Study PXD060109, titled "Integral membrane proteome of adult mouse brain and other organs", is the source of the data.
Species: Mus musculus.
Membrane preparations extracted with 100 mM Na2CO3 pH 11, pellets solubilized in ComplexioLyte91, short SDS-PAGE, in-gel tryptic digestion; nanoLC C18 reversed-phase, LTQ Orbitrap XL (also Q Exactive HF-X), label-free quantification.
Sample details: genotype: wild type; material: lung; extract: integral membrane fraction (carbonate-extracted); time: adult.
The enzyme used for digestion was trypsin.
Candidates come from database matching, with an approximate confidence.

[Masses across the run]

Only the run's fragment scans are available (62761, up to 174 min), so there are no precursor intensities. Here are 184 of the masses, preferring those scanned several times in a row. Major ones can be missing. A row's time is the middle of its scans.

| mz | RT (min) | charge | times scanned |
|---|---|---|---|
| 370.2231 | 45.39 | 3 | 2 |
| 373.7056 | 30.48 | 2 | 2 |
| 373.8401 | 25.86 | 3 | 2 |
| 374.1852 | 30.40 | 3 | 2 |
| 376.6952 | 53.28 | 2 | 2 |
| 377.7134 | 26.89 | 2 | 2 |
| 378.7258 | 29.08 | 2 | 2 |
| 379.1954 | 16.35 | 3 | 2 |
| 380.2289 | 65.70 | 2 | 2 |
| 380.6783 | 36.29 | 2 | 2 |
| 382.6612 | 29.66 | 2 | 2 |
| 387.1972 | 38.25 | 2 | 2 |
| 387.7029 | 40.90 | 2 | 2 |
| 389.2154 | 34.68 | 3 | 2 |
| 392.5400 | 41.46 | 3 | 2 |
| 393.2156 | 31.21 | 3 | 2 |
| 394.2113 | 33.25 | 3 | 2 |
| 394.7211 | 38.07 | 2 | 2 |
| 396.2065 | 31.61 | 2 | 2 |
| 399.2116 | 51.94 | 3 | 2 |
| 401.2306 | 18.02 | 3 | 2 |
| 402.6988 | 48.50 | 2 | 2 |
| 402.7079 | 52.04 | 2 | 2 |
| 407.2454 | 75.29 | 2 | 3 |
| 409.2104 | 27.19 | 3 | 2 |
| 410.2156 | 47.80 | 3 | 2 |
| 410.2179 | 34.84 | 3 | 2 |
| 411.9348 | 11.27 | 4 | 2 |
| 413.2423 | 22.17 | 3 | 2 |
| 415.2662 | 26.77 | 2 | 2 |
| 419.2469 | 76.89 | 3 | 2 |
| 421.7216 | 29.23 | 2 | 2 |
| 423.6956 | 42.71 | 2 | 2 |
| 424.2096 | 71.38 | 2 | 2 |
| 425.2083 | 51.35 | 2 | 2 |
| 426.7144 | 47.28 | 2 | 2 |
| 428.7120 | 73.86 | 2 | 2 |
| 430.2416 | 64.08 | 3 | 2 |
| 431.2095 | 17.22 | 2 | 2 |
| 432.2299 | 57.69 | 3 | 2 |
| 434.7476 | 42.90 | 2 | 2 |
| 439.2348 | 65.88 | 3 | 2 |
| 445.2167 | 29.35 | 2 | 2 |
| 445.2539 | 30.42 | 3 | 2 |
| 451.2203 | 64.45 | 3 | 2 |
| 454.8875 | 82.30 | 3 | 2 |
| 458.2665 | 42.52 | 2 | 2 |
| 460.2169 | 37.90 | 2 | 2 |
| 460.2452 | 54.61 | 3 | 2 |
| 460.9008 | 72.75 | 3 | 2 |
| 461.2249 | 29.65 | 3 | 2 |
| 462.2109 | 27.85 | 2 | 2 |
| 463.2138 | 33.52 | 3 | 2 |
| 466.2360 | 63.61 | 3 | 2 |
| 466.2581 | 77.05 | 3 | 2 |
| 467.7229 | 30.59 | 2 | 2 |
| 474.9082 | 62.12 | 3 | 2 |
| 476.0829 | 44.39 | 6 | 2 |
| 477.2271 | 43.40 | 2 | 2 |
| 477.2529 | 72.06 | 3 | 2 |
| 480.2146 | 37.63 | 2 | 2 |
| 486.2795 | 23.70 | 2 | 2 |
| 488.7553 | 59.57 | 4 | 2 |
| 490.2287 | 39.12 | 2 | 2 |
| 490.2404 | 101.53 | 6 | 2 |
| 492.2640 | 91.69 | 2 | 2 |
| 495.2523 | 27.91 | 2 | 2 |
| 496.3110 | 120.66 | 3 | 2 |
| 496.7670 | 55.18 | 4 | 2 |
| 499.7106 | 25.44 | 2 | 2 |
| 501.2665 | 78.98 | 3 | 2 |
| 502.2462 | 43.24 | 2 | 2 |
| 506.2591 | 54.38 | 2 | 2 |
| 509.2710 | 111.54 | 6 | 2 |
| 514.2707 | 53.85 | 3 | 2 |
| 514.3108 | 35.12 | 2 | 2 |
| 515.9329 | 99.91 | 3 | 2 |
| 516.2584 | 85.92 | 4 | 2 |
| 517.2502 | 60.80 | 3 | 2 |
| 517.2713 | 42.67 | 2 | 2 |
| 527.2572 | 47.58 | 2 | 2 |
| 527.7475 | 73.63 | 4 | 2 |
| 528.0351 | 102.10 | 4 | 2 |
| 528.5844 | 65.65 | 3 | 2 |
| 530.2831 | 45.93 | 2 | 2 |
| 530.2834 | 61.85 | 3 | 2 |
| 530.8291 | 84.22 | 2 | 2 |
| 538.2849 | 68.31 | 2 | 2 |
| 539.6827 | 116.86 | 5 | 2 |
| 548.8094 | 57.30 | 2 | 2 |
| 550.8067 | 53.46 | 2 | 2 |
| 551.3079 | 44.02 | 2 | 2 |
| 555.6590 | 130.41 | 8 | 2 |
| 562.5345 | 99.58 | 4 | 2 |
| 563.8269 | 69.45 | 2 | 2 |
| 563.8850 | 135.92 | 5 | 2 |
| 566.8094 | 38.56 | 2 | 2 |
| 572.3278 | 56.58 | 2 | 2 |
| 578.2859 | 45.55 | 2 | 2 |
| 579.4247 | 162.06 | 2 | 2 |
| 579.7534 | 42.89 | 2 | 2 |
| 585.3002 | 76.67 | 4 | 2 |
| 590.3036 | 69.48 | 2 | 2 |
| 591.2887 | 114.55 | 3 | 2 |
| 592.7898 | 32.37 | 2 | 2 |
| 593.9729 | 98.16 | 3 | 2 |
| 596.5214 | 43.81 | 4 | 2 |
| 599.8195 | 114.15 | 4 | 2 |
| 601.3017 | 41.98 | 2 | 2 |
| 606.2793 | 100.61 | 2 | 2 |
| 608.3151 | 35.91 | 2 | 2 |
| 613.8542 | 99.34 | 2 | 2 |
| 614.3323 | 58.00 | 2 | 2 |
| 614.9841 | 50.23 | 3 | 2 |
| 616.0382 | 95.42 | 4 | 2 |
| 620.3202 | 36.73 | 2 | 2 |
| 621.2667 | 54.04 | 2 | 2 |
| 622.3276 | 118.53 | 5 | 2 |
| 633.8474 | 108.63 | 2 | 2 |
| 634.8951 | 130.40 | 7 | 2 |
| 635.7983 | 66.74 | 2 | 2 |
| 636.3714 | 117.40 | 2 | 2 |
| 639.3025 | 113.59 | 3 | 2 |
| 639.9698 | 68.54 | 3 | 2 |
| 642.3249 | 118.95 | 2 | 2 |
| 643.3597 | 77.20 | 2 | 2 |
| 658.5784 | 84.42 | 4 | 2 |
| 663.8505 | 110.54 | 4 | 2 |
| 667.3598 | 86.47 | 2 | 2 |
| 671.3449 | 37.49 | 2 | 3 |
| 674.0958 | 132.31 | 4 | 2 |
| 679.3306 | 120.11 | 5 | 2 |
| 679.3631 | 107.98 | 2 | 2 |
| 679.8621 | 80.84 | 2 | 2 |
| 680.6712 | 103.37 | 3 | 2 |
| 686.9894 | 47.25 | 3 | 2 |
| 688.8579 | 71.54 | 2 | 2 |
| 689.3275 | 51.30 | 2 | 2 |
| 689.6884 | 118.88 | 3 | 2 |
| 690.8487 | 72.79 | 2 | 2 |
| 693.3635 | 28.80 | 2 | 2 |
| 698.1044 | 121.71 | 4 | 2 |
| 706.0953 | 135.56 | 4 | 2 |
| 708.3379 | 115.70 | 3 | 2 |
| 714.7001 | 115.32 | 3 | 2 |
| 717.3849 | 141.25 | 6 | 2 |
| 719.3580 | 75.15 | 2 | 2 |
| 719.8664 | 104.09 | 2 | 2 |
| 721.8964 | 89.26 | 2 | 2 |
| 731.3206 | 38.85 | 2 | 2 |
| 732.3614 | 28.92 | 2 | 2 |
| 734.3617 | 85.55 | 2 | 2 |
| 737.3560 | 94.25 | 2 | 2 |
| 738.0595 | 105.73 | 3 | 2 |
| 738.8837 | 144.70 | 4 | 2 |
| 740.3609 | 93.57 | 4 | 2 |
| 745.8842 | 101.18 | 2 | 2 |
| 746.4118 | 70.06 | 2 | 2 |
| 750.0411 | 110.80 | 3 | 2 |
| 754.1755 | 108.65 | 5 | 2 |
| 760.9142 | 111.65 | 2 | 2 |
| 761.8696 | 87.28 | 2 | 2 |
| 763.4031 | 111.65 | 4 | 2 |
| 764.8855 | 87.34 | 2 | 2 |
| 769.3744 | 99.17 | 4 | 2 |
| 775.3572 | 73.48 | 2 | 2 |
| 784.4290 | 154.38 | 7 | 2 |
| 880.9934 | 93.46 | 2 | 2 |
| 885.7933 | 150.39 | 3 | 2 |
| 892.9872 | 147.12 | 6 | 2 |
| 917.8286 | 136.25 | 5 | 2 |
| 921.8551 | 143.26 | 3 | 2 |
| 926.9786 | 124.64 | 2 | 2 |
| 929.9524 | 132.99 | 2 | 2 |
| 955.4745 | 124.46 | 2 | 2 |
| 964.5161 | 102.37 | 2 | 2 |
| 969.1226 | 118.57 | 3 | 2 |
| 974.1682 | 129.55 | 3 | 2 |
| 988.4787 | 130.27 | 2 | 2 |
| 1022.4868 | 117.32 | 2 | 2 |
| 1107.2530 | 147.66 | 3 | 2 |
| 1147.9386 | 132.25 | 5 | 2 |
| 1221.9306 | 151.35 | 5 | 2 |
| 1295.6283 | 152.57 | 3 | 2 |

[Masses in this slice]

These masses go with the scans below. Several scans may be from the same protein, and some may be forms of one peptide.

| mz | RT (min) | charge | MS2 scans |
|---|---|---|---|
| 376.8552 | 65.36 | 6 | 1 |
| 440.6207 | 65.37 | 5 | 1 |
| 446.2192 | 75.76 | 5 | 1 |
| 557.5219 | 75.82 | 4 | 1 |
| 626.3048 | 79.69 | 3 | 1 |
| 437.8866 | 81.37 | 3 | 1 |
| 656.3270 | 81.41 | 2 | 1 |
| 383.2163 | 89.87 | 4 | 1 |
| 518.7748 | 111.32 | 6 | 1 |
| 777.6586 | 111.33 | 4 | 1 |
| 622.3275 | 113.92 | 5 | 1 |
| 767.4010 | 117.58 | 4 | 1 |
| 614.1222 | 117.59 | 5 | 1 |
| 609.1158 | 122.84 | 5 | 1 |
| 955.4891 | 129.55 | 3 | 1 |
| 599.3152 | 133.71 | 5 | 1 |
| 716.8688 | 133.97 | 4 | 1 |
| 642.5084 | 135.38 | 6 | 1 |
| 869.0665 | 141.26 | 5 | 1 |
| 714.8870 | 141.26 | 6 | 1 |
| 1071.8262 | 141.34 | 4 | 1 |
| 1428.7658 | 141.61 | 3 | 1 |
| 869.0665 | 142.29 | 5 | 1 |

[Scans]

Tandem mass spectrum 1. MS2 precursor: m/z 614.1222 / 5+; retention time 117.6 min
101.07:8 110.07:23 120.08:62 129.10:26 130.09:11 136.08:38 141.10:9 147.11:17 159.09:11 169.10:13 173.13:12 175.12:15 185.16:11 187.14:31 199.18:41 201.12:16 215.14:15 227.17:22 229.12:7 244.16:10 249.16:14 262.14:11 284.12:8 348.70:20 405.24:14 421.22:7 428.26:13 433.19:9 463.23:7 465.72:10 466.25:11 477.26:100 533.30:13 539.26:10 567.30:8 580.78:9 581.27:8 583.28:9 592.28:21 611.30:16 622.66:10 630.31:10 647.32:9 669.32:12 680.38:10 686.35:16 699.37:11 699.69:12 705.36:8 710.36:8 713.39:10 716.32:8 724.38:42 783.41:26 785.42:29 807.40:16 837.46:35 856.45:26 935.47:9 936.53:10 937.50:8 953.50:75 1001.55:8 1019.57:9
Fragment matches: 477.26 is y9^2; 953.50 is y9; 120.08 is immonium F; 724.38 is b6; 199.18 is a2; 837.46 is b7; 187.14 is TL-CO internal; 785.42 is y7; 129.10 is y1-H2O; 856.45 is y8; 110.07 is immonium H; 227.17 is b2; 147.11 is y1; 611.30 is b5; 686.35 is y6; 201.12 is LS internal; 215.14 is TL internal; 169.10 is PA internal; 533.30 is y5; 173.13 is LS-CO internal; 669.32 is y6-NH3; 130.09 is y1-NH3; 262.14 is y2; 622.66 is b17^3; 936.53 is b8; 433.19 is ASHH internal; 141.10 is PA-CO internal; 1019.57 is b9-H2O; 705.36 is b19^3; 284.12 is PAD internal; 463.23 is y13^3; 229.12 is LD internal; 421.22 is PAVH[Oxidation] internal
Peptide: LLSHC[Carbamidomethyl]LLVTLASHHPADFTPAVH[Oxidation]ASLDK
Estimated confidence: probable

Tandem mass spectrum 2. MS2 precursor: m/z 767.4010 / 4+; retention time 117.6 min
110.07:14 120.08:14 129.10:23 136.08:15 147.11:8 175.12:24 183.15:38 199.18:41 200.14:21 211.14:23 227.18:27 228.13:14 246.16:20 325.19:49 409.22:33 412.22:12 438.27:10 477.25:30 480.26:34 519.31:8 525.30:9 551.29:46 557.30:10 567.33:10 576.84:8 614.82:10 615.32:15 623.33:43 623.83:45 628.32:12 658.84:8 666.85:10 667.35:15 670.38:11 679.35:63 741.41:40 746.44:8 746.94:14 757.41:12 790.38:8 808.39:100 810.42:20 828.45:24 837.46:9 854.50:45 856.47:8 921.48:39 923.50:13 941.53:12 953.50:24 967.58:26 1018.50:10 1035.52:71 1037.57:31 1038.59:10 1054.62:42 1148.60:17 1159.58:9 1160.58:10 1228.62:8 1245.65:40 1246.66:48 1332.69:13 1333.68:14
Fragment matches: 199.18 is a2; 1037.57 is b9; 477.25 is y9^2; 227.18 is b2; 953.50 is y9; 129.10 is y1-H2O; 120.08 is immonium F; 110.07 is immonium H; 412.22 is y8-NH3^2; 837.46 is b7; 147.11 is y1
Peptide: LLSHC[Carbamidomethyl]LLVTLASHHPADFTP[Oxidation]AVHASLDK
Estimated confidence: outside chance
Alternative assignments: LLSHC[Carbamidomethyl]LLVTLASHHPADFTPAVH[Oxidation]ASLDK - outside chance

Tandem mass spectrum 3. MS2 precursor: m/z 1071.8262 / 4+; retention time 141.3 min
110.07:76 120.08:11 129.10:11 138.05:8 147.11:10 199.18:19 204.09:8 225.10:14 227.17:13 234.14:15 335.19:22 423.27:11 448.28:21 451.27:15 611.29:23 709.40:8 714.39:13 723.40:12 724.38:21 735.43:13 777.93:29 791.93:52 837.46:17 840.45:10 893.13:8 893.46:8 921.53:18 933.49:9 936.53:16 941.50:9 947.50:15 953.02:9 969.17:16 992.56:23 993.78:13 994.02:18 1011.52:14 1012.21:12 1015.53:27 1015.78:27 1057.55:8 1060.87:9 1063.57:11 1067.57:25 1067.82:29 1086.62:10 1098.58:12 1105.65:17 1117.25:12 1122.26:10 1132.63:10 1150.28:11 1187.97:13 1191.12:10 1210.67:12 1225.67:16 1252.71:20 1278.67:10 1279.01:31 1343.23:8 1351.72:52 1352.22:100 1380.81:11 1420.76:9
Fragment matches: 1352.22 is y26^2+i; 110.07 is immonium H; 1351.72 is y26^2; 791.93 is b14^2; 1279.01 is y36^3+i; 1067.82 is p-NH3^4+i; 1067.57 is p-NH3^4; 611.29 is b5; 992.56 is y10; 335.19 is y3; 724.38 is b6; 448.28 is y4; 1252.71 is y12; 199.18 is a2; 921.53 is y9; 1105.65 is y11; 837.46 is b7; 936.53 is b8; 234.14 is y2; 451.27 is b4; 225.10 is SH internal; 1011.52 is b28^3; 735.43 is y7; 714.39 is b13-H2O^2; 227.17 is b2; 723.40 is b13^2; 120.08 is immonium F; 129.10 is y1-H2O; 423.27 is a4; 1380.81 is y13; 1191.12 is b22^2; 840.45 is b15^2; 1278.67 is y36^3; 147.11 is y1; 933.49 is b17^2; 1057.55 is b19^2
Peptide: LLSHC[Carbamidomethyl]LLVTLASHHPADFTPAVHASLDKFLASVSTVLTSK
Estimated confidence: uncertain
Alternative assignments: LLSHC[Carbamidomethyl]LLVTLASHHPADFTPAVHASLDKFIASVSTVLTSK - uncertain

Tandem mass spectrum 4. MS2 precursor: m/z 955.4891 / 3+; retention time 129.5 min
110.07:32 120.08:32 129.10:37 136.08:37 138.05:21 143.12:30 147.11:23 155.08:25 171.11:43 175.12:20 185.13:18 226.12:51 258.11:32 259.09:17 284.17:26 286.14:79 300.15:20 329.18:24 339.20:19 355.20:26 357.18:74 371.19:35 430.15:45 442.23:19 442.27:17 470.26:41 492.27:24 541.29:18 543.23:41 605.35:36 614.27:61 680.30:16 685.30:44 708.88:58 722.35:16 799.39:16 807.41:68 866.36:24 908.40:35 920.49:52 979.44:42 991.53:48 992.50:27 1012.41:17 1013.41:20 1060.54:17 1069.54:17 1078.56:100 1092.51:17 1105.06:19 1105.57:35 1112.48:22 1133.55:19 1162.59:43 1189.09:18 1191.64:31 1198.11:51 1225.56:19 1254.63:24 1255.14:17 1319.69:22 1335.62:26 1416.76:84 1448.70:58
Fragment matches: 1078.56 is y10; 1416.76 is y14; 286.14 is b3; 357.18 is b4; 807.41 is y7; 708.88 is y14^2; 1448.70 is b15; 920.49 is y8; 226.12 is PGA internal; 1198.11 is y24^2; 991.53 is y9; 1162.59 is y23^2; 171.11 is b2; 470.26 is b5; 129.10 is y1-H2O; 605.35 is y5; 371.19 is ADAL internal; 1105.57 is b12; 110.07 is immonium H; 258.11 is ADA internal; 1191.64 is y11; 143.12 is a2; 1335.62 is b14; 284.17 is y2; 355.20 is y3; 155.08 is PG internal; 492.27 is y4; 1254.63 is y25^2; 329.18 is a4; 147.11 is y1; 1319.69 is y13; 300.15 is DAL internal; 1105.06 is y22^2; 339.20 is LPGA internal; 1189.09 is y24-H2O^2; 541.29 is b6; 185.13 is AL internal; 1069.54 is y21^2; 1060.54 is y10-H2O
Peptide: VADALAS[Formyl]AAGHLDDLPGALSALSDLHAHK
Estimated confidence: probable

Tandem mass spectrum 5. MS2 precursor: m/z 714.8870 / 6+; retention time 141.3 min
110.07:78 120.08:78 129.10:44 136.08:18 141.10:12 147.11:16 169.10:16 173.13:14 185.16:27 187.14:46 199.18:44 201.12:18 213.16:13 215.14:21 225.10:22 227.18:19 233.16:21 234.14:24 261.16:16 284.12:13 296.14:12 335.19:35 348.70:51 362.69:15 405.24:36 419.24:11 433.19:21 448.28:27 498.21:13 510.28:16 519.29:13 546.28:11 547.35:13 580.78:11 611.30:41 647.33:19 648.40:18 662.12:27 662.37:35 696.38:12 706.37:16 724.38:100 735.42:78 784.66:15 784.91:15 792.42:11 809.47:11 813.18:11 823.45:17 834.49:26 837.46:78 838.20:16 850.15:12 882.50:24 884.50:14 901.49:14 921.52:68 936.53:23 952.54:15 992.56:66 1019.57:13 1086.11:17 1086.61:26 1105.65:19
Fragment matches: 724.38 is b6; 837.46 is b7; 120.08 is immonium F; 735.42 is y7; 110.07 is immonium H; 921.52 is y9; 992.56 is y10; 187.14 is TL-CO internal; 129.10 is y1-H2O; 199.18 is a2; 611.30 is b5; 335.19 is y3; 185.16 is LV-CO internal; 448.28 is y4; 1086.61 is y21^2+i; 834.49 is y8; 234.14 is y2; 936.53 is b8; 225.10 is SH internal; 233.16 is FL-CO internal; 215.14 is TL internal; 433.19 is ASHH internal; 1105.65 is y11; 227.18 is b2; 201.12 is LS internal; 1086.11 is y21^2; 261.16 is FL internal; 706.37 is b6-H2O; 147.11 is y1; 169.10 is PA internal; 510.28 is b9-H2O^2; 952.54 is y18^2; 362.69 is b6^2; 173.13 is LS-CO internal; 901.49 is y26^3; 1019.57 is b9-H2O; 498.21 is LSHC[Carbamidomethyl] internal; 519.29 is b9^2; 213.16 is LV internal; 284.12 is PAD internal; 141.10 is PA-CO internal; 696.38 is a6; 296.14 is ASH internal; 419.24 is b7^2; 809.47 is a7
Peptide: LLSHC[Carbamidomethyl]LLVTLASHHPADFTPAVHASLDKFLASVSTVLTSK
Estimated confidence: uncertain
Alternative assignments: LLSHC[Carbamidomethyl]LLVTLASHHPADFTPAVHASLDKFIASVSTVLTSK - uncertain

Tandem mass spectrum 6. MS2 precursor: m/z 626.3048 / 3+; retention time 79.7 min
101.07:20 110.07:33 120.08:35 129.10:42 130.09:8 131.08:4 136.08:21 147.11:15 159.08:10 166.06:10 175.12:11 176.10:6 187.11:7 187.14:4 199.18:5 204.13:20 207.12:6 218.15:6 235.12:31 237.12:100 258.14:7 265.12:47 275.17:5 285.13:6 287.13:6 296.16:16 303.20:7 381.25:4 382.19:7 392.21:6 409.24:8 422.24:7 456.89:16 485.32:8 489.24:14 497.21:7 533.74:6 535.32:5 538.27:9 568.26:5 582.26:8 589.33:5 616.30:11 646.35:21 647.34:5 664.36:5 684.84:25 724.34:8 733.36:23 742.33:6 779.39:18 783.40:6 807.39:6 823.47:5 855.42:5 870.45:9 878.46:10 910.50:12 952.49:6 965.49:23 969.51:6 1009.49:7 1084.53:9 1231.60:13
Fragment matches: 237.12 is a2; 265.12 is b2; 120.08 is immonium F; 110.07 is immonium H; 235.12 is PH internal; 684.84 is y13^2; 733.36 is y14^2; 646.35 is y7; 136.08 is immonium Y; 101.07 is immonium Q; 204.13 is y2; 489.24 is y14^3; 1231.60 is y12; 616.30 is y12^2; 1084.53 is y11; 303.20 is y3; 187.11 is y2-NH3; 497.21 is PHFD internal; 969.51 is y10; 285.13 is HF internal; 207.12 is PH-CO internal; 783.40 is y8; 392.21 is y8^2; 589.33 is y6
Peptide: TYFPHFDVSHGSAQVKG
Estimated confidence: secure
Looks chimeric with: TGQSVDELFQK [z=2] - 147.11 is y1; 159.08 is b2; 275.17 is y2; 287.13 is b3; 422.24 is y3; 535.32 is y4; 664.36 is y5; 779.39 is y6; 878.46 is y7; 965.49 is y8

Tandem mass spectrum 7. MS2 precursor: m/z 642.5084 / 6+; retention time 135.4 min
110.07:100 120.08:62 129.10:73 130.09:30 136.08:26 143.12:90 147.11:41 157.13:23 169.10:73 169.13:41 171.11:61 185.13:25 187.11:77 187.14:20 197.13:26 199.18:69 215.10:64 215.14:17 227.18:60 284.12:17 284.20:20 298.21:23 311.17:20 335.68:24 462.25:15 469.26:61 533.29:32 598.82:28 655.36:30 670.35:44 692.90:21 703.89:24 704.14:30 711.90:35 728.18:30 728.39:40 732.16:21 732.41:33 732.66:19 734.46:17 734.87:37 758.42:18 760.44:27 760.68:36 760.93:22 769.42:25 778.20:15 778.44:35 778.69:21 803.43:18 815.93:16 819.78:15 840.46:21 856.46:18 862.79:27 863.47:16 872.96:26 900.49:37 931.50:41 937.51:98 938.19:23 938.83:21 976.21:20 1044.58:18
Fragment matches: 110.07 is immonium H; 937.51 is y9; 187.11 is a2; 129.10 is y1-H2O; 215.10 is b2; 120.08 is immonium F; 469.26 is y9^2; 670.35 is y6; 147.11 is y1; 734.87 is y14^2; 533.29 is y5; 130.09 is y1-NH3; 769.42 is y7; 335.68 is y6^2; 840.46 is y8; 311.17 is PVN internal; 284.12 is PAD internal; 462.25 is y4
Peptide: VDPVNFKLLSHC[Carbamidomethyl]LLVTLASHHPADFTPAVHASLDK
Estimated confidence: probable

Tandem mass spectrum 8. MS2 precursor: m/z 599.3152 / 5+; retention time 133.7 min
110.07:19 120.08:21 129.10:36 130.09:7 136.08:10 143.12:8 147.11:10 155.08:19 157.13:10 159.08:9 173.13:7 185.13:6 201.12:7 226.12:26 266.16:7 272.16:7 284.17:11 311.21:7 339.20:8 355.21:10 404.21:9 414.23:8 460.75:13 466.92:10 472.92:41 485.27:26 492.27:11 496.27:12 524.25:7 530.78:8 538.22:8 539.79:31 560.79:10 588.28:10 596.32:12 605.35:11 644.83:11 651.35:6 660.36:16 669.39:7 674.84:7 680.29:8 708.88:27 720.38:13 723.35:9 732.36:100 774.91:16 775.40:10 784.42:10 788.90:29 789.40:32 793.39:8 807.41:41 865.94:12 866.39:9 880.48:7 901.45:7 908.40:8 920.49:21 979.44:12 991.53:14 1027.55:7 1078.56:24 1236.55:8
Relative to scan 4, the neutral mass is about 128.09 Da heavier. Shared peaks include that scan's y3, y4, y5, y7, y8, y9, y10 and y14^2. Moved by the same mass: scan 4's b3 to 414.23 (b4 here), b4 to 485.27 (b5 here), b6 to 669.39 (b7 here).
Fragment matches: 732.36 is b15^2; 472.92 is y14^3; 807.41 is y7; 129.10 is y1-H2O; 789.40 is y7-H2O; 539.79 is y10^2; 788.90 is b16^2; 708.88 is y14^2; 226.12 is PGA internal; 485.27 is b5; 1078.56 is y10; 920.49 is y8; 110.07 is immonium H; 155.08 is PG internal; 660.36 is y13^2; 991.53 is y9; 460.75 is y8^2; 720.38 is y6; 865.94 is b18^2; 596.32 is y11^2; 496.27 is y9^2; 605.35 is y5; 492.27 is y4; 284.17 is y2; 147.11 is y1; 775.40 is y23^3; 157.13 is AL-CO internal; 560.79 is b12^2; 355.21 is y3; 784.42 is b8; 723.35 is b15-H2O^2; 159.08 is SA internal; 404.21 is y7^2; 414.23 is b4; 530.78 is y10-H2O^2; 339.20 is LPGA internal; 266.16 is y2-H2O; 674.84 is b14^2; 669.39 is b7; 130.09 is y1-NH3; 201.12 is LS internal; 173.13 is LS-CO internal; 272.16 is ALS internal; 901.45 is b19^2; 651.35 is y13-H2O^2; 185.13 is AL internal
Peptide: KVADALAS[Formyl]AAGHLDDLPGALSALSDLHAHK
Estimated confidence: probable

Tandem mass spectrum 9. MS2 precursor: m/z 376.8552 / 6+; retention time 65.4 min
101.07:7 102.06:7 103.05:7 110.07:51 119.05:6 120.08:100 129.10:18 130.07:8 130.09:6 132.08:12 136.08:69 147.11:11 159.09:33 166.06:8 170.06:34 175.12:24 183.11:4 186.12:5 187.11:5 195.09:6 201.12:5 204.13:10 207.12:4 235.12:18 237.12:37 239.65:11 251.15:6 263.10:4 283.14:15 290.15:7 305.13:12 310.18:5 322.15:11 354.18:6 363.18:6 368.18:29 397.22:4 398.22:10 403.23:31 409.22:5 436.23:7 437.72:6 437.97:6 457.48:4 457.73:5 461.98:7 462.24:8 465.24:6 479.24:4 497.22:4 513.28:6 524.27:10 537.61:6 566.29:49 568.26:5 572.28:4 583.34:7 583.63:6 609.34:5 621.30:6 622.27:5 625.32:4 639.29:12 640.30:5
Fragment matches: 120.08 is immonium F; 136.08 is immonium Y; 110.07 is immonium H; 237.12 is a2; 129.10 is y1-H2O; 147.11 is y1; 398.22 is y4; 204.13 is y2; 101.07 is immonium Q; 513.28 is y10^2; 537.61 is y15^3; 130.09 is y1-NH3; 187.11 is y2-NH3; 186.12 is y2-H2O; 497.22 is PHFD internal; 397.22 is y7-NH3^2; 625.32 is y12^2
Peptide: TYFPHFDVSHGSAQVK[Carbamidomethyl]GHGK
Estimated confidence: outside chance
Alternative assignments: TYFPHFDVSHGSAQVKGH[Carbamidomethyl]GK - outside chance

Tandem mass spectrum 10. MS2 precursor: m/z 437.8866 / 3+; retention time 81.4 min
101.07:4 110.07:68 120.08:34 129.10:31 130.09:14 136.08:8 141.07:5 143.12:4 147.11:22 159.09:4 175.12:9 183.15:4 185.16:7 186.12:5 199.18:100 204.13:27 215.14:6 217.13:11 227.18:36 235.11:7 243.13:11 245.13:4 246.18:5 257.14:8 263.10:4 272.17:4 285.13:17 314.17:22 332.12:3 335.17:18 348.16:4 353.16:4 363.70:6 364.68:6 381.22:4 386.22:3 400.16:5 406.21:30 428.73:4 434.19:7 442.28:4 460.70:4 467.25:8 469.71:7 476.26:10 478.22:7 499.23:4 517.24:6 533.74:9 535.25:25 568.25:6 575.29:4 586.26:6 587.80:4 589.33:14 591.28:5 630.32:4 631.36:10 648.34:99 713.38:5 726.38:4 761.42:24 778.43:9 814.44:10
Fragment matches: 110.07 is immonium H; 120.08 is immonium F; 129.10 is y1-H2O; 147.11 is y1; 285.13 is b2; 589.33 is y6; 130.09 is y1-NH3; 533.74 is b10^2; 257.14 is a2; 469.71 is b9^2; 434.19 is b8^2; 363.70 is y7^2; 586.26 is b5; 568.25 is b5-H2O; 400.16 is b3; 246.18 is y2; 460.70 is b9-H2O^2; 587.80 is y11^2; 101.07 is immonium Q; 499.23 is b4; 353.16 is b6-H2O^2; 726.38 is y7
Peptide: HFDVSHGSAQVK
Estimated confidence: secure

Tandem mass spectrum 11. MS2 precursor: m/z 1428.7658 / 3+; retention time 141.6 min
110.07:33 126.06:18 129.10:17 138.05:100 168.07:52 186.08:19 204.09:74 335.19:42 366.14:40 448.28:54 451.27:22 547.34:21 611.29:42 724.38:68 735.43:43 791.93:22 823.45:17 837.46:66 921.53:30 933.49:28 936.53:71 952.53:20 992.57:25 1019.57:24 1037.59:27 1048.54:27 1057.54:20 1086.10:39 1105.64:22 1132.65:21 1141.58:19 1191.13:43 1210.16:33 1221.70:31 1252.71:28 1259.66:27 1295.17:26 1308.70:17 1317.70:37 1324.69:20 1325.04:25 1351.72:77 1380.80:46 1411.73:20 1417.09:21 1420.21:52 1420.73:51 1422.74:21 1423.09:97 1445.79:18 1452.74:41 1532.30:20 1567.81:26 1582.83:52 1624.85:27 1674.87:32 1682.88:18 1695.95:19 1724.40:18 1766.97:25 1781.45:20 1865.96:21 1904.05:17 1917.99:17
Fragment matches: 1423.09 is p-NH3^3; 1351.72 is y26^2; 936.53 is b8; 724.38 is b6; 837.46 is b7; 448.28 is y4; 1582.83 is b14; 1380.80 is y13; 1191.13 is b22^2; 735.43 is y7; 611.29 is b5; 335.19 is y3; 1452.74 is b27^2; 1086.10 is y21^2; 110.07 is immonium H; 1210.16 is y23^2; 1674.87 is y32^2; 1221.70 is b11; 921.53 is y9; 933.49 is b17^2; 1252.71 is y12; 1048.54 is b19-H2O^2; 1259.66 is b23^2; 1037.59 is b9; 1295.17 is b24^2; 1567.81 is y30^2; 1766.97 is y17; 992.57 is y10; 1019.57 is b9-H2O; 791.93 is b14^2; 1105.64 is y11; 451.27 is b4; 1132.65 is b10-H2O; 547.34 is y5; 1422.74 is p-H2O^3; 1865.96 is b17; 952.53 is y18^2; 1057.54 is b19^2; 1411.73 is y27-NH3^2; 1532.30 is y29^2; 1141.58 is b21^2; 1695.95 is y16; 1724.40 is y33^2; 1445.79 is b13; 129.10 is y1-H2O; 1904.05 is y18
Peptide: LLSHC[Carbamidomethyl]LLVTLASHHPADFTPAVHASLDKFLASVSTVLTSK
Estimated confidence: uncertain
Alternative assignments: LLSHC[Carbamidomethyl]LLVTLASHHPADFTPAVHASLDKFIASVSTVLTSK - uncertain

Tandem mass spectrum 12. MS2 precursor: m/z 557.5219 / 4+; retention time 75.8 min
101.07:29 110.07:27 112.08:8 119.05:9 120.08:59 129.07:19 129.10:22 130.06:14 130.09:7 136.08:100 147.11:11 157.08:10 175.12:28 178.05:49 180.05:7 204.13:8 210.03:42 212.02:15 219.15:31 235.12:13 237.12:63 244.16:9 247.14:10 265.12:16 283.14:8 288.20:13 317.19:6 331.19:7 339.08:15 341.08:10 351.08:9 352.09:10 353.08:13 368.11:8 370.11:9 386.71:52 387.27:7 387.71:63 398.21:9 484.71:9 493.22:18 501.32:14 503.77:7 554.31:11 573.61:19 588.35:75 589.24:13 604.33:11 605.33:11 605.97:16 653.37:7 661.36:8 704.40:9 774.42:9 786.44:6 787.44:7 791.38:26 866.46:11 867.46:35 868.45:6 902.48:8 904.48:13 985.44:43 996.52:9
Relative to scan 6, this peptide measures about 350.17 Da heavier. The peaks in common include that scan's b2. Moved by the same mass, divided by the ion's charge: that scan's y2 to 554.31 (y5 here), y3 to 653.37 (y6 here), y7 to 996.52 (y10 here), y12^2 to 791.38 (y15^2 here), y14^3 to 605.97 (y17^3 here).
Fragment matches: 136.08 is immonium Y; 237.12 is a2; 120.08 is immonium F; 101.07 is immonium Q; 110.07 is immonium H; 791.38 is y15^2; 129.10 is y1-H2O; 573.61 is y16^3; 605.97 is y17^3; 265.12 is b2; 147.11 is y1; 554.31 is y5; 398.21 is y4; 996.52 is y10; 204.13 is y2; 653.37 is y6; 130.09 is y1-NH3
Peptide: TYFPHFDVSHGSAQVK[Formyl]GHGK
Estimated confidence: favoured

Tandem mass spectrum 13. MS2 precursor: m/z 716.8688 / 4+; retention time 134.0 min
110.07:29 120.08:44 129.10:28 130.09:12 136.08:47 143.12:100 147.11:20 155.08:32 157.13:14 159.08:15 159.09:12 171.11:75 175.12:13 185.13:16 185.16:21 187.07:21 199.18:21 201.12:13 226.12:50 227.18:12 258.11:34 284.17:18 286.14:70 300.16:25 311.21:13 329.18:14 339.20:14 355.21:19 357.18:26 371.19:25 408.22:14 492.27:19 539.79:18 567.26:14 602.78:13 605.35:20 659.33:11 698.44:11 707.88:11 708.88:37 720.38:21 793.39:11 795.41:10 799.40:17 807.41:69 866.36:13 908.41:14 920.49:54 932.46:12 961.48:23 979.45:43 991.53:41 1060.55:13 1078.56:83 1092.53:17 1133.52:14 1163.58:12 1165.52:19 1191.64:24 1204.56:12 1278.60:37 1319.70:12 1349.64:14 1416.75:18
The same neutral mass as scan 4, at another charge, but 4 min later. Shared peaks include scan 4's y7, y8, y9, y10, y11, y13, y14 and y14^2.
Fragment matches: 143.12 is a2; 1078.56 is y10; 171.11 is b2; 286.14 is b3; 807.41 is y7; 920.49 is y8; 226.12 is PGA internal; 991.53 is y9; 708.88 is y14^2; 258.11 is ADA internal; 155.08 is PG internal; 110.07 is immonium H; 129.10 is y1-H2O; 357.18 is b4; 300.16 is DAL internal; 371.19 is ADAL internal; 1191.64 is y11; 187.07 is AD internal; 720.38 is y6; 605.35 is y5; 147.11 is y1; 492.27 is y4; 355.21 is y3; 284.17 is y2; 539.79 is y10^2; 1416.75 is y14; 185.13 is AL internal; 159.08 is SA internal; 157.13 is AL-CO internal; 339.20 is LPGA internal; 329.18 is a4; 1060.55 is y10-H2O; 201.12 is LS internal; 1319.70 is y13; 130.09 is y1-NH3
Peptide: VADALAS[Formyl]AAGHLDDLPGALSALSDLHAHK
Estimated confidence: favoured

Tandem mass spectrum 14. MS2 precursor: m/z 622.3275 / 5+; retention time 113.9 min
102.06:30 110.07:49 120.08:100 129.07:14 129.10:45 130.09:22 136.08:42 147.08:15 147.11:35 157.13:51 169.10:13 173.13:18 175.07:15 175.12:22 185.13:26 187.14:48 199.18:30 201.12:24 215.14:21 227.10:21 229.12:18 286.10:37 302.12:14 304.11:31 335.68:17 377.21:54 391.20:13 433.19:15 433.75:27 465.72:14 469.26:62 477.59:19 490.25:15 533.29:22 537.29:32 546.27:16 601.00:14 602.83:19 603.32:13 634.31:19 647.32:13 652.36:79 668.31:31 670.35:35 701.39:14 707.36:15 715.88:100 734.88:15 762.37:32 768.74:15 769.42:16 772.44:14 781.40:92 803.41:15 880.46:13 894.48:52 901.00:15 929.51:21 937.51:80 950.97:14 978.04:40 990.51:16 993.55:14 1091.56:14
Fragment matches: 120.08 is immonium F; 781.40 is b6; 937.51 is y9; 469.26 is y9^2; 894.48 is b7; 157.13 is LA-CO internal; 110.07 is immonium H; 187.14 is TL-CO internal; 129.10 is y1-H2O; 670.35 is y6; 147.11 is y1; 668.31 is b5; 199.18 is a2; 185.13 is LA internal; 201.12 is LS internal; 533.29 is y5; 130.09 is y1-NH3; 215.14 is TL internal; 634.31 is y18^3; 229.12 is LD internal; 173.13 is LS-CO internal; 335.68 is y6^2; 769.42 is y7; 433.19 is ASHH internal; 490.25 is y14^3; 734.88 is y14^2; 803.41 is y15^2; 993.55 is b8; 950.97 is y18^2; 169.10 is PA internal; 391.20 is b6^2; 603.32 is b16^3
Peptide: LLSH[Carbamidomethyl]C[Carbamidomethyl]LLVTLASHHPADFTPAVHASLDK
Estimated confidence: outside chance
Alternative assignments: [Carbamidomethyl]-LLSHC[Carbamidomethyl]LLVTLASHHPADFTPAVHASLDK - outside chance

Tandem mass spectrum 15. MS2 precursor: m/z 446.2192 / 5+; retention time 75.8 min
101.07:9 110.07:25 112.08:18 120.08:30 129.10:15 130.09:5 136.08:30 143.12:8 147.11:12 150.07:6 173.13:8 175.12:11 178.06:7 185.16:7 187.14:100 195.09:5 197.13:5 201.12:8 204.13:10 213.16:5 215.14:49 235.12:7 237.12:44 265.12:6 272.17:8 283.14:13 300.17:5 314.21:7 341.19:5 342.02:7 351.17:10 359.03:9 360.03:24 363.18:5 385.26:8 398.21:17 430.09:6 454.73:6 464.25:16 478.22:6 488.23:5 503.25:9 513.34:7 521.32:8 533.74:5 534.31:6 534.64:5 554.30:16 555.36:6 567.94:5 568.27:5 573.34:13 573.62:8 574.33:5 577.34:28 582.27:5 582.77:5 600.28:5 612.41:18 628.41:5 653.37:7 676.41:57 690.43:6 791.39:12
Fragment matches: 237.12 is a2; 136.08 is immonium Y; 120.08 is immonium F; 110.07 is immonium H; 398.21 is y4; 554.30 is y5; 129.10 is y1-H2O; 147.11 is y1; 791.39 is y15^2; 204.13 is y2; 101.07 is immonium Q; 573.62 is y16^3; 653.37 is y6; 265.12 is b2; 130.09 is y1-NH3; 341.19 is y3
Peptide: TYFPHFDVSHGSAQVK[Formyl]GHGK
Estimated confidence: uncertain

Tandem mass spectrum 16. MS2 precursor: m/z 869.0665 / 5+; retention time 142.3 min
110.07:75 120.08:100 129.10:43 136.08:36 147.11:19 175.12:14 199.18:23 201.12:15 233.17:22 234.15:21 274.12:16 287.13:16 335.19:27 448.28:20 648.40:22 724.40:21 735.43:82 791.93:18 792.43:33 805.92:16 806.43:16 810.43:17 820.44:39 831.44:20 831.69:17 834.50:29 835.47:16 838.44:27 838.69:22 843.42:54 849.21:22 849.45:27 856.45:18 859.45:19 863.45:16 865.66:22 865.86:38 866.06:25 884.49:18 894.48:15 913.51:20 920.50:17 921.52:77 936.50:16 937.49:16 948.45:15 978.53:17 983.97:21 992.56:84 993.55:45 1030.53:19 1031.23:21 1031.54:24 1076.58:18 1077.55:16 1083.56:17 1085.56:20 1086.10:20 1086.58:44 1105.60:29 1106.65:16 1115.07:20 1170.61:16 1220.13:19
Fragment matches: 120.08 is immonium F; 992.56 is y10; 735.43 is y7; 921.52 is y9; 110.07 is immonium H; 993.55 is b8; 129.10 is y1-H2O; 820.44 is b14^2; 865.86 is p-NH3^5+i; 834.50 is y8; 335.19 is y3; 866.06 is p-NH3^5+2i; 199.18 is a2; 865.66 is p-NH3^5; 648.40 is y6; 724.40 is y21^3; 234.15 is y2; 448.28 is y4; 1086.10 is y21^2; 1030.53 is b28^3; 147.11 is y1; 1076.58 is b9-H2O; 274.12 is C[Carbamidomethyl]L internal; 806.43 is y37^5; 201.12 is LS internal; 894.48 is b7
Peptide: LLSH[Carbamidomethyl]C[Carbamidomethyl]LLVTLASHHPADFTPAVHASLDKFLASVSTVLTSK
Estimated confidence: outside chance
Alternative assignments: LLSH[Carbamidomethyl]C[Carbamidomethyl]LLVTLASHHPADFTPAVHASLDKFIASVSTVLTSK - outside chance

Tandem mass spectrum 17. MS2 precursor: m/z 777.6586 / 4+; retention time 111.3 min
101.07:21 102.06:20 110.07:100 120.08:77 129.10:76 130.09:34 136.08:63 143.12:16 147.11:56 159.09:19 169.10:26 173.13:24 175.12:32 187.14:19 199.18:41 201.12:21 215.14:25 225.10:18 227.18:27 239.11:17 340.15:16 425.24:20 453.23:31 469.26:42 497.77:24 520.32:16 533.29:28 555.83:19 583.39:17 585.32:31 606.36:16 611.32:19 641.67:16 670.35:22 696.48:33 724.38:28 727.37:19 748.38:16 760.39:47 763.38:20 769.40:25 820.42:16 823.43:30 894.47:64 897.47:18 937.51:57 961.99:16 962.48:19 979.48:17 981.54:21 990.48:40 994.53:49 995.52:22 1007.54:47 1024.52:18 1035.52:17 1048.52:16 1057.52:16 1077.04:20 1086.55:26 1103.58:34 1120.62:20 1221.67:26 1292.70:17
Fragment matches: nothing assigned
Peptide: no reliable match

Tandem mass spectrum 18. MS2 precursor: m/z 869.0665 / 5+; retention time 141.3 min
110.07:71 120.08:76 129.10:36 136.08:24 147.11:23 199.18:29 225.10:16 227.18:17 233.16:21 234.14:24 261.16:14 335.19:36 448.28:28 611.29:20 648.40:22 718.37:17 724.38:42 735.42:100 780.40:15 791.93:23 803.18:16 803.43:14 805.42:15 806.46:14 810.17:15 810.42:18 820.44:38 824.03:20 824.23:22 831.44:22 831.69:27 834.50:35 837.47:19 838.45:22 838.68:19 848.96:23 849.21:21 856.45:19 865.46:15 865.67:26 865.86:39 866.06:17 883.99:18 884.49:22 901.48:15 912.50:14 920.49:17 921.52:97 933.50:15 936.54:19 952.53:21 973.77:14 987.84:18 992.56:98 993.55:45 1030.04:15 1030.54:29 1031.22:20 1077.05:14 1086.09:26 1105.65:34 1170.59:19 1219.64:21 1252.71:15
Fragment matches: 735.42 is y7; 992.56 is y10; 921.52 is y9; 120.08 is immonium F; 110.07 is immonium H; 993.55 is y19-NH3^2; 724.38 is b6; 865.86 is p-NH3^5+i; 820.44 is b14^2; 129.10 is y1-H2O; 335.19 is y3; 834.50 is y8; 1105.65 is y11; 199.18 is a2; 1030.54 is b28^3; 448.28 is y4; 865.67 is p-NH3^5; 1086.09 is p^4; 234.14 is y2; 147.11 is y1; 884.49 is y17^2+i; 648.40 is y6; 233.16 is FL-CO internal; 952.53 is y18^2; 1219.64 is b22^2; 611.29 is b5; 837.47 is b7; 936.54 is b8; 883.99 is y17^2; 987.84 is b27^3; 866.06 is p-NH3^5+2i; 227.18 is b2; 225.10 is SH internal; 780.40 is b21^3; 865.46 is p-H2O^5; 1252.71 is y12; 901.48 is y26^3; 261.16 is FL internal; 1077.05 is b19-H2O^2
Peptide: LLSHC[Carbamidomethyl]LLVTLASH[Carbamidomethyl]HPADFTPAVHASLDKFLASVSTVLTSK
Estimated confidence: outside chance
Alternative assignments: LLSHC[Carbamidomethyl]LLVTLASH[Carbamidomethyl]HPADFTPAVHASLDKFIASVSTVLTSK - outside chance; LLSHC[Carbamidomethyl]LLVTLASHH[Carbamidomethyl]PADFTPAVHASLDKFLASVSTVLTSK - outside chance; LLSHC[Carbamidomethyl]LLVTLASHHPAD[Carbamidomethyl]FTPAVHASLDKFLASVSTVLTSK - outside chance

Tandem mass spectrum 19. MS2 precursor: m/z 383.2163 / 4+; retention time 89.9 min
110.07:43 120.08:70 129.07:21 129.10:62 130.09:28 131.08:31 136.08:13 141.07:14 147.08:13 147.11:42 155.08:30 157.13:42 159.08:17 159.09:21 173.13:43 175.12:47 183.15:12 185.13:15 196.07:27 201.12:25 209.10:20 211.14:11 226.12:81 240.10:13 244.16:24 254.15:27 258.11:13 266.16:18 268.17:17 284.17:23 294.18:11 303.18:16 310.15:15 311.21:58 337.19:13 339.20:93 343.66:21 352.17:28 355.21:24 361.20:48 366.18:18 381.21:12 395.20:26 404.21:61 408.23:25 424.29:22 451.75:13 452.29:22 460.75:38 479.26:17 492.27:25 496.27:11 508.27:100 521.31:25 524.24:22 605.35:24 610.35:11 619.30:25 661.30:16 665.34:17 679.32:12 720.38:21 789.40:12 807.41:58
Against scan 4, the neutral mass is about 1334.61 Da lighter. Shared peaks include that scan's y1, y2, y3, y4, y5 and y7.
Fragment matches: 339.20 is b4; 226.12 is PGA internal; 129.10 is y1-H2O; 404.21 is y7^2; 807.41 is y7; 311.21 is a4; 110.07 is immonium H; 147.11 is y1; 460.75 is y8^2; 130.09 is y1-NH3; 395.20 is y7-H2O^2; 521.31 is b6-H2O; 492.27 is y4; 605.35 is y5; 355.21 is y3; 284.17 is y2; 424.29 is a5; 452.29 is b5; 720.38 is y6; 366.18 is DLH internal; 266.16 is y2-H2O; 268.17 is b3; 303.18 is y5^2; 451.75 is y8-H2O^2; 183.15 is a2; 789.40 is y7-H2O; 496.27 is y9^2; 211.14 is b2; 610.35 is b7
Peptide: LPGALSALSDLHAHK
Estimated confidence: secure

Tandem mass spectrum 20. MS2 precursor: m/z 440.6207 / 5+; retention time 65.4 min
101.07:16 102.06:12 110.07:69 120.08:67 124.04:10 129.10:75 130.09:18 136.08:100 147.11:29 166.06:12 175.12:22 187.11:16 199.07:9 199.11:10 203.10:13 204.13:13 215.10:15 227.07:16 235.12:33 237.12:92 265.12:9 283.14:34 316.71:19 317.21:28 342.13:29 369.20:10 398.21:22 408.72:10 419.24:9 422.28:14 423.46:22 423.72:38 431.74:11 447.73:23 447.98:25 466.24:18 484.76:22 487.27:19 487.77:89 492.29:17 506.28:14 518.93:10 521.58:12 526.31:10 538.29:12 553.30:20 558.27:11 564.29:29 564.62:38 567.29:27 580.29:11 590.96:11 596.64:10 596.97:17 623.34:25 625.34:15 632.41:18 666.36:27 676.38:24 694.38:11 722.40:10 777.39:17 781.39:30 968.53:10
Compared with scan 6, the neutral mass is about 322.17 Da heavier. The peaks in common include that scan's b2. Shifted by that mass, divided by the ion's charge: that scan's y2 to 526.31 (y5 here), y7 to 968.53 (y10 here), y8^2 to 553.30 (y11^2 here), y12^2 to 777.39 (y15^2 here), y14^3 to 596.64 (y17^3 here).
Fragment matches: 136.08 is immonium Y; 237.12 is a2; 129.10 is y1-H2O; 110.07 is immonium H; 120.08 is immonium F; 564.62 is y16^3+i; 147.11 is y1; 564.29 is y16^3; 398.21 is y4; 484.76 is y10^2; 553.30 is y11^2; 130.09 is y1-NH3; 596.97 is y17^3+i; 777.39 is y15^2; 187.11 is y2-NH3; 101.07 is immonium Q; 204.13 is y2; 526.31 is y5; 596.64 is y17^3; 968.53 is y10; 369.20 is y11^3; 265.12 is b2
Peptide: TYFPHFDVSHGSAQVKGHGK
Estimated confidence: secure

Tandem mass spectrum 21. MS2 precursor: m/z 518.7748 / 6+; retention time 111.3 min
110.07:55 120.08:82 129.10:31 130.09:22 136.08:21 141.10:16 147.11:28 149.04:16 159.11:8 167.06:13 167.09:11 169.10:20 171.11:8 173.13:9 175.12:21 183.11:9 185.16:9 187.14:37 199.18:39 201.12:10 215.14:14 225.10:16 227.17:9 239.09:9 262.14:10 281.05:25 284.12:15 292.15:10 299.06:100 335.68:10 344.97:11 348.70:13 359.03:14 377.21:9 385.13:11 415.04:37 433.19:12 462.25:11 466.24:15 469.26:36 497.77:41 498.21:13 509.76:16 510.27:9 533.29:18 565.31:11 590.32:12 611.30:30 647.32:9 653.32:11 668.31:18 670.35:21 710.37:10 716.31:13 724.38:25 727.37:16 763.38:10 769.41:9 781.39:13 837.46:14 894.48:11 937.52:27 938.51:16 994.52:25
Fragment matches: nothing assigned
Peptide: unknown

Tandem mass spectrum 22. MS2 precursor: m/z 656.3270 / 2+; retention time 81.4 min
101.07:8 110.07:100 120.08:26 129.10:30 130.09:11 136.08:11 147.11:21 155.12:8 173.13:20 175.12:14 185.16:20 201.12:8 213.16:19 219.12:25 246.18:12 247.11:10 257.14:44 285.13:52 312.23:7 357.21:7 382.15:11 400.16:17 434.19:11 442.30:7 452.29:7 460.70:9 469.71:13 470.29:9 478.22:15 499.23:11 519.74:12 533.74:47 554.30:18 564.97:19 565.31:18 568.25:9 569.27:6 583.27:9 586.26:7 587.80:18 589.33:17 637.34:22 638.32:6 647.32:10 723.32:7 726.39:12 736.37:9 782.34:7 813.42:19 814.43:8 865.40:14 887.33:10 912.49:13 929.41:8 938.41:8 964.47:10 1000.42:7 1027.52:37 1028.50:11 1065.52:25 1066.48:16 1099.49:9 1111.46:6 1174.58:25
Same neutral mass as scan 10, at another charge and at about the same time. The peaks in common include that scan's b8^2, b9^2, b10^2, y1, y2, y6, y7 and y11^2.
Fragment matches: 110.07 is immonium H; 285.13 is b2; 533.74 is b10^2; 257.14 is a2; 1027.52 is y10; 129.10 is y1-H2O; 120.08 is immonium F; 1174.58 is y11; 147.11 is y1; 813.42 is y8; 587.80 is y11^2; 589.33 is y6; 400.16 is b3; 912.49 is y9; 469.71 is b9^2; 246.18 is y2; 726.39 is y7; 434.19 is b8^2; 130.09 is y1-NH3; 382.15 is b3-H2O; 499.23 is b4; 647.32 is p-H2O^2; 460.70 is b9-H2O^2; 583.27 is b11^2; 568.25 is b5-H2O; 101.07 is immonium Q; 938.41 is b9; 357.21 is y3-NH3; 586.26 is b5; 723.32 is b6
Peptide: HFDVSHGSAQVK
Estimated confidence: secure

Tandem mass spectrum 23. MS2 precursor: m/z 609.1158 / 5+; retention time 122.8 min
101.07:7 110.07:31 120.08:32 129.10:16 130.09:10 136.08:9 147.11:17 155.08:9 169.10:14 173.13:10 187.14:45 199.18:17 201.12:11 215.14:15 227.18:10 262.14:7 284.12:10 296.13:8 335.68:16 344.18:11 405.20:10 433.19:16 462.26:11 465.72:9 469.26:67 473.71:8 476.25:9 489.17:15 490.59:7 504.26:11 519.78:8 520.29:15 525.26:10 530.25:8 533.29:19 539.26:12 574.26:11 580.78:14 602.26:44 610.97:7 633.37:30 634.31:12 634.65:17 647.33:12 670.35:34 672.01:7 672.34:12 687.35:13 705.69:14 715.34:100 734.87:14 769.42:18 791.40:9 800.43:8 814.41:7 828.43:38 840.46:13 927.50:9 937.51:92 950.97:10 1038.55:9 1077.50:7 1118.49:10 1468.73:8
Compared with scan 1, the neutral mass is about 25.03 Da lighter. The peaks in common include that scan's b2, y1, y2 and y5.
Fragment matches: 715.34 is b6; 937.51 is y9; 469.26 is y9^2; 187.14 is TL-CO internal; 602.26 is b5; 828.43 is b7; 670.35 is y6; 120.08 is immonium F; 110.07 is immonium H; 533.29 is y5; 769.42 is y7; 199.18 is a2; 634.65 is y18^3+i; 147.11 is y1; 433.19 is ASHH internal; 129.10 is y1-H2O; 335.68 is y6^2; 215.14 is TL internal; 489.17 is LSHC[Trioxidation] internal; 169.10 is PA internal; 705.69 is y20^3; 734.87 is y14^2; 687.35 is a6; 840.46 is y8; 634.31 is y18^3; 672.34 is y19^3+i; 462.26 is y4; 574.26 is a5; 201.12 is LS internal; 173.13 is LS-CO internal; 950.97 is y18^2; 130.09 is y1-NH3; 284.12 is PAD internal; 227.18 is b2; 1038.55 is y10; 927.50 is b8; 791.40 is b22^3; 519.78 is y10^2; 800.43 is a7; 296.13 is ASH internal; 1468.73 is y14; 672.01 is y19^3; 262.14 is y2
Peptide: LLSHC[Trioxidation]LLVTLASHHPADFTPAVHASLDK
Estimated confidence: favoured

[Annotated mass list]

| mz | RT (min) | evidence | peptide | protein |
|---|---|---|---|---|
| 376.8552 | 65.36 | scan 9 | TYFPHFDVSHGSAQVK[Carbamidomethyl]GHGK (only a guess) | Hba (or a close relative), if the peptide is right |
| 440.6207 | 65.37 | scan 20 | TYFPHFDVSHGSAQVKGHGK | Hba (or a close relative) |
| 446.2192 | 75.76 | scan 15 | TYFPHFDVSHGSAQVK[Formyl]GHGK (only a guess) | Hba (or a close relative), if the peptide is right |
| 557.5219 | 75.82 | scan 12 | TYFPHFDVSHGSAQVK[Formyl]GHGK (uncertain) | Hba (or a close relative), if the peptide is right |
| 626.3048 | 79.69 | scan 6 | TYFPHFDVSHGSAQVKG | Hba (or a close relative) |
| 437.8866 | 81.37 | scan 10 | HFDVSHGSAQVK | Hba (or a close relative) |
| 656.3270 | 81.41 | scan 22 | HFDVSHGSAQVK | Hba (or a close relative) |
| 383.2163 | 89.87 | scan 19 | LPGALSALSDLHAHK | Hba (or a close relative) |
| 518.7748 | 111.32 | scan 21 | unknown | - |
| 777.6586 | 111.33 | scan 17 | unknown | - |
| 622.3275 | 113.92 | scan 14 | LLSH[Carbamidomethyl]C[Carbamidomethyl]LLVTLASHHPADFTPAVHASLDK (only a guess) | Hba (or a close relative), if the peptide is right |
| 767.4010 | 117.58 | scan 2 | LLSHC[Carbamidomethyl]LLVTLASHHPADFTP[Oxidation]AVHASLDK (only a guess) | Hba (or a close relative), if the peptide is right |
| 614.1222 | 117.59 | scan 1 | LLSHC[Carbamidomethyl]LLVTLASHHPADFTPAVH[Oxidation]ASLDK | Hba (or a close relative) |
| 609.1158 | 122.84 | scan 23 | LLSHC[Trioxidation]LLVTLASHHPADFTPAVHASLDK (uncertain) | Hba (or a close relative), if the peptide is right |
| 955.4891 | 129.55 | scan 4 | VADALAS[Formyl]AAGHLDDLPGALSALSDLHAHK | Hba (or a close relative) |
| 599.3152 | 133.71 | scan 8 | KVADALAS[Formyl]AAGHLDDLPGALSALSDLHAHK | Hba (or a close relative) |
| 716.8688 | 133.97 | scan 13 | VADALAS[Formyl]AAGHLDDLPGALSALSDLHAHK (uncertain) | Hba (or a close relative), if the peptide is right |
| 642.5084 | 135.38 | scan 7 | VDPVNFKLLSHC[Carbamidomethyl]LLVTLASHHPADFTPAVHASLDK | Hba (or a close relative) |
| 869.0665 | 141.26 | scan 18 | LLSHC[Carbamidomethyl]LLVTLASH[Carbamidomethyl]HPADFTPAVHASLDKFLASVSTVLTSK (only a guess) | Hba (or a close relative), if the peptide is right |
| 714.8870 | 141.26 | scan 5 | LLSHC[Carbamidomethyl]LLVTLASHHPADFTPAVHASLDKFLASVSTVLTSK (I or L uncertain) | Hba (or a close relative) |
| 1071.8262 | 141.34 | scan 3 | LLSHC[Carbamidomethyl]LLVTLASHHPADFTPAVHASLDKFLASVSTVLTSK (I or L uncertain) | Hba (or a close relative) |
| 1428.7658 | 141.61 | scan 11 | LLSHC[Carbamidomethyl]LLVTLASHHPADFTPAVHASLDKFLASVSTVLTSK (I or L uncertain) | Hba (or a close relative) |
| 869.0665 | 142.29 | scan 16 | LLSH[Carbamidomethyl]C[Carbamidomethyl]LLVTLASHHPADFTPAVHASLDKFLASVSTVLTSK (only a guess) | Hba (or a close relative), if the peptide is right |

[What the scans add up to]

- Scans 1, 3, 4, 5, 6, 7, 8, 10, 11, 19, 20 and 22: 9 peptides of Hemoglobin subunit alpha (Hba, P01942). These scans cover residues 42-91 and 94-140 of its 142 residues. Scans 2, 9, 12, 13, 14, 15, 16, 18 and 23 may belong here too.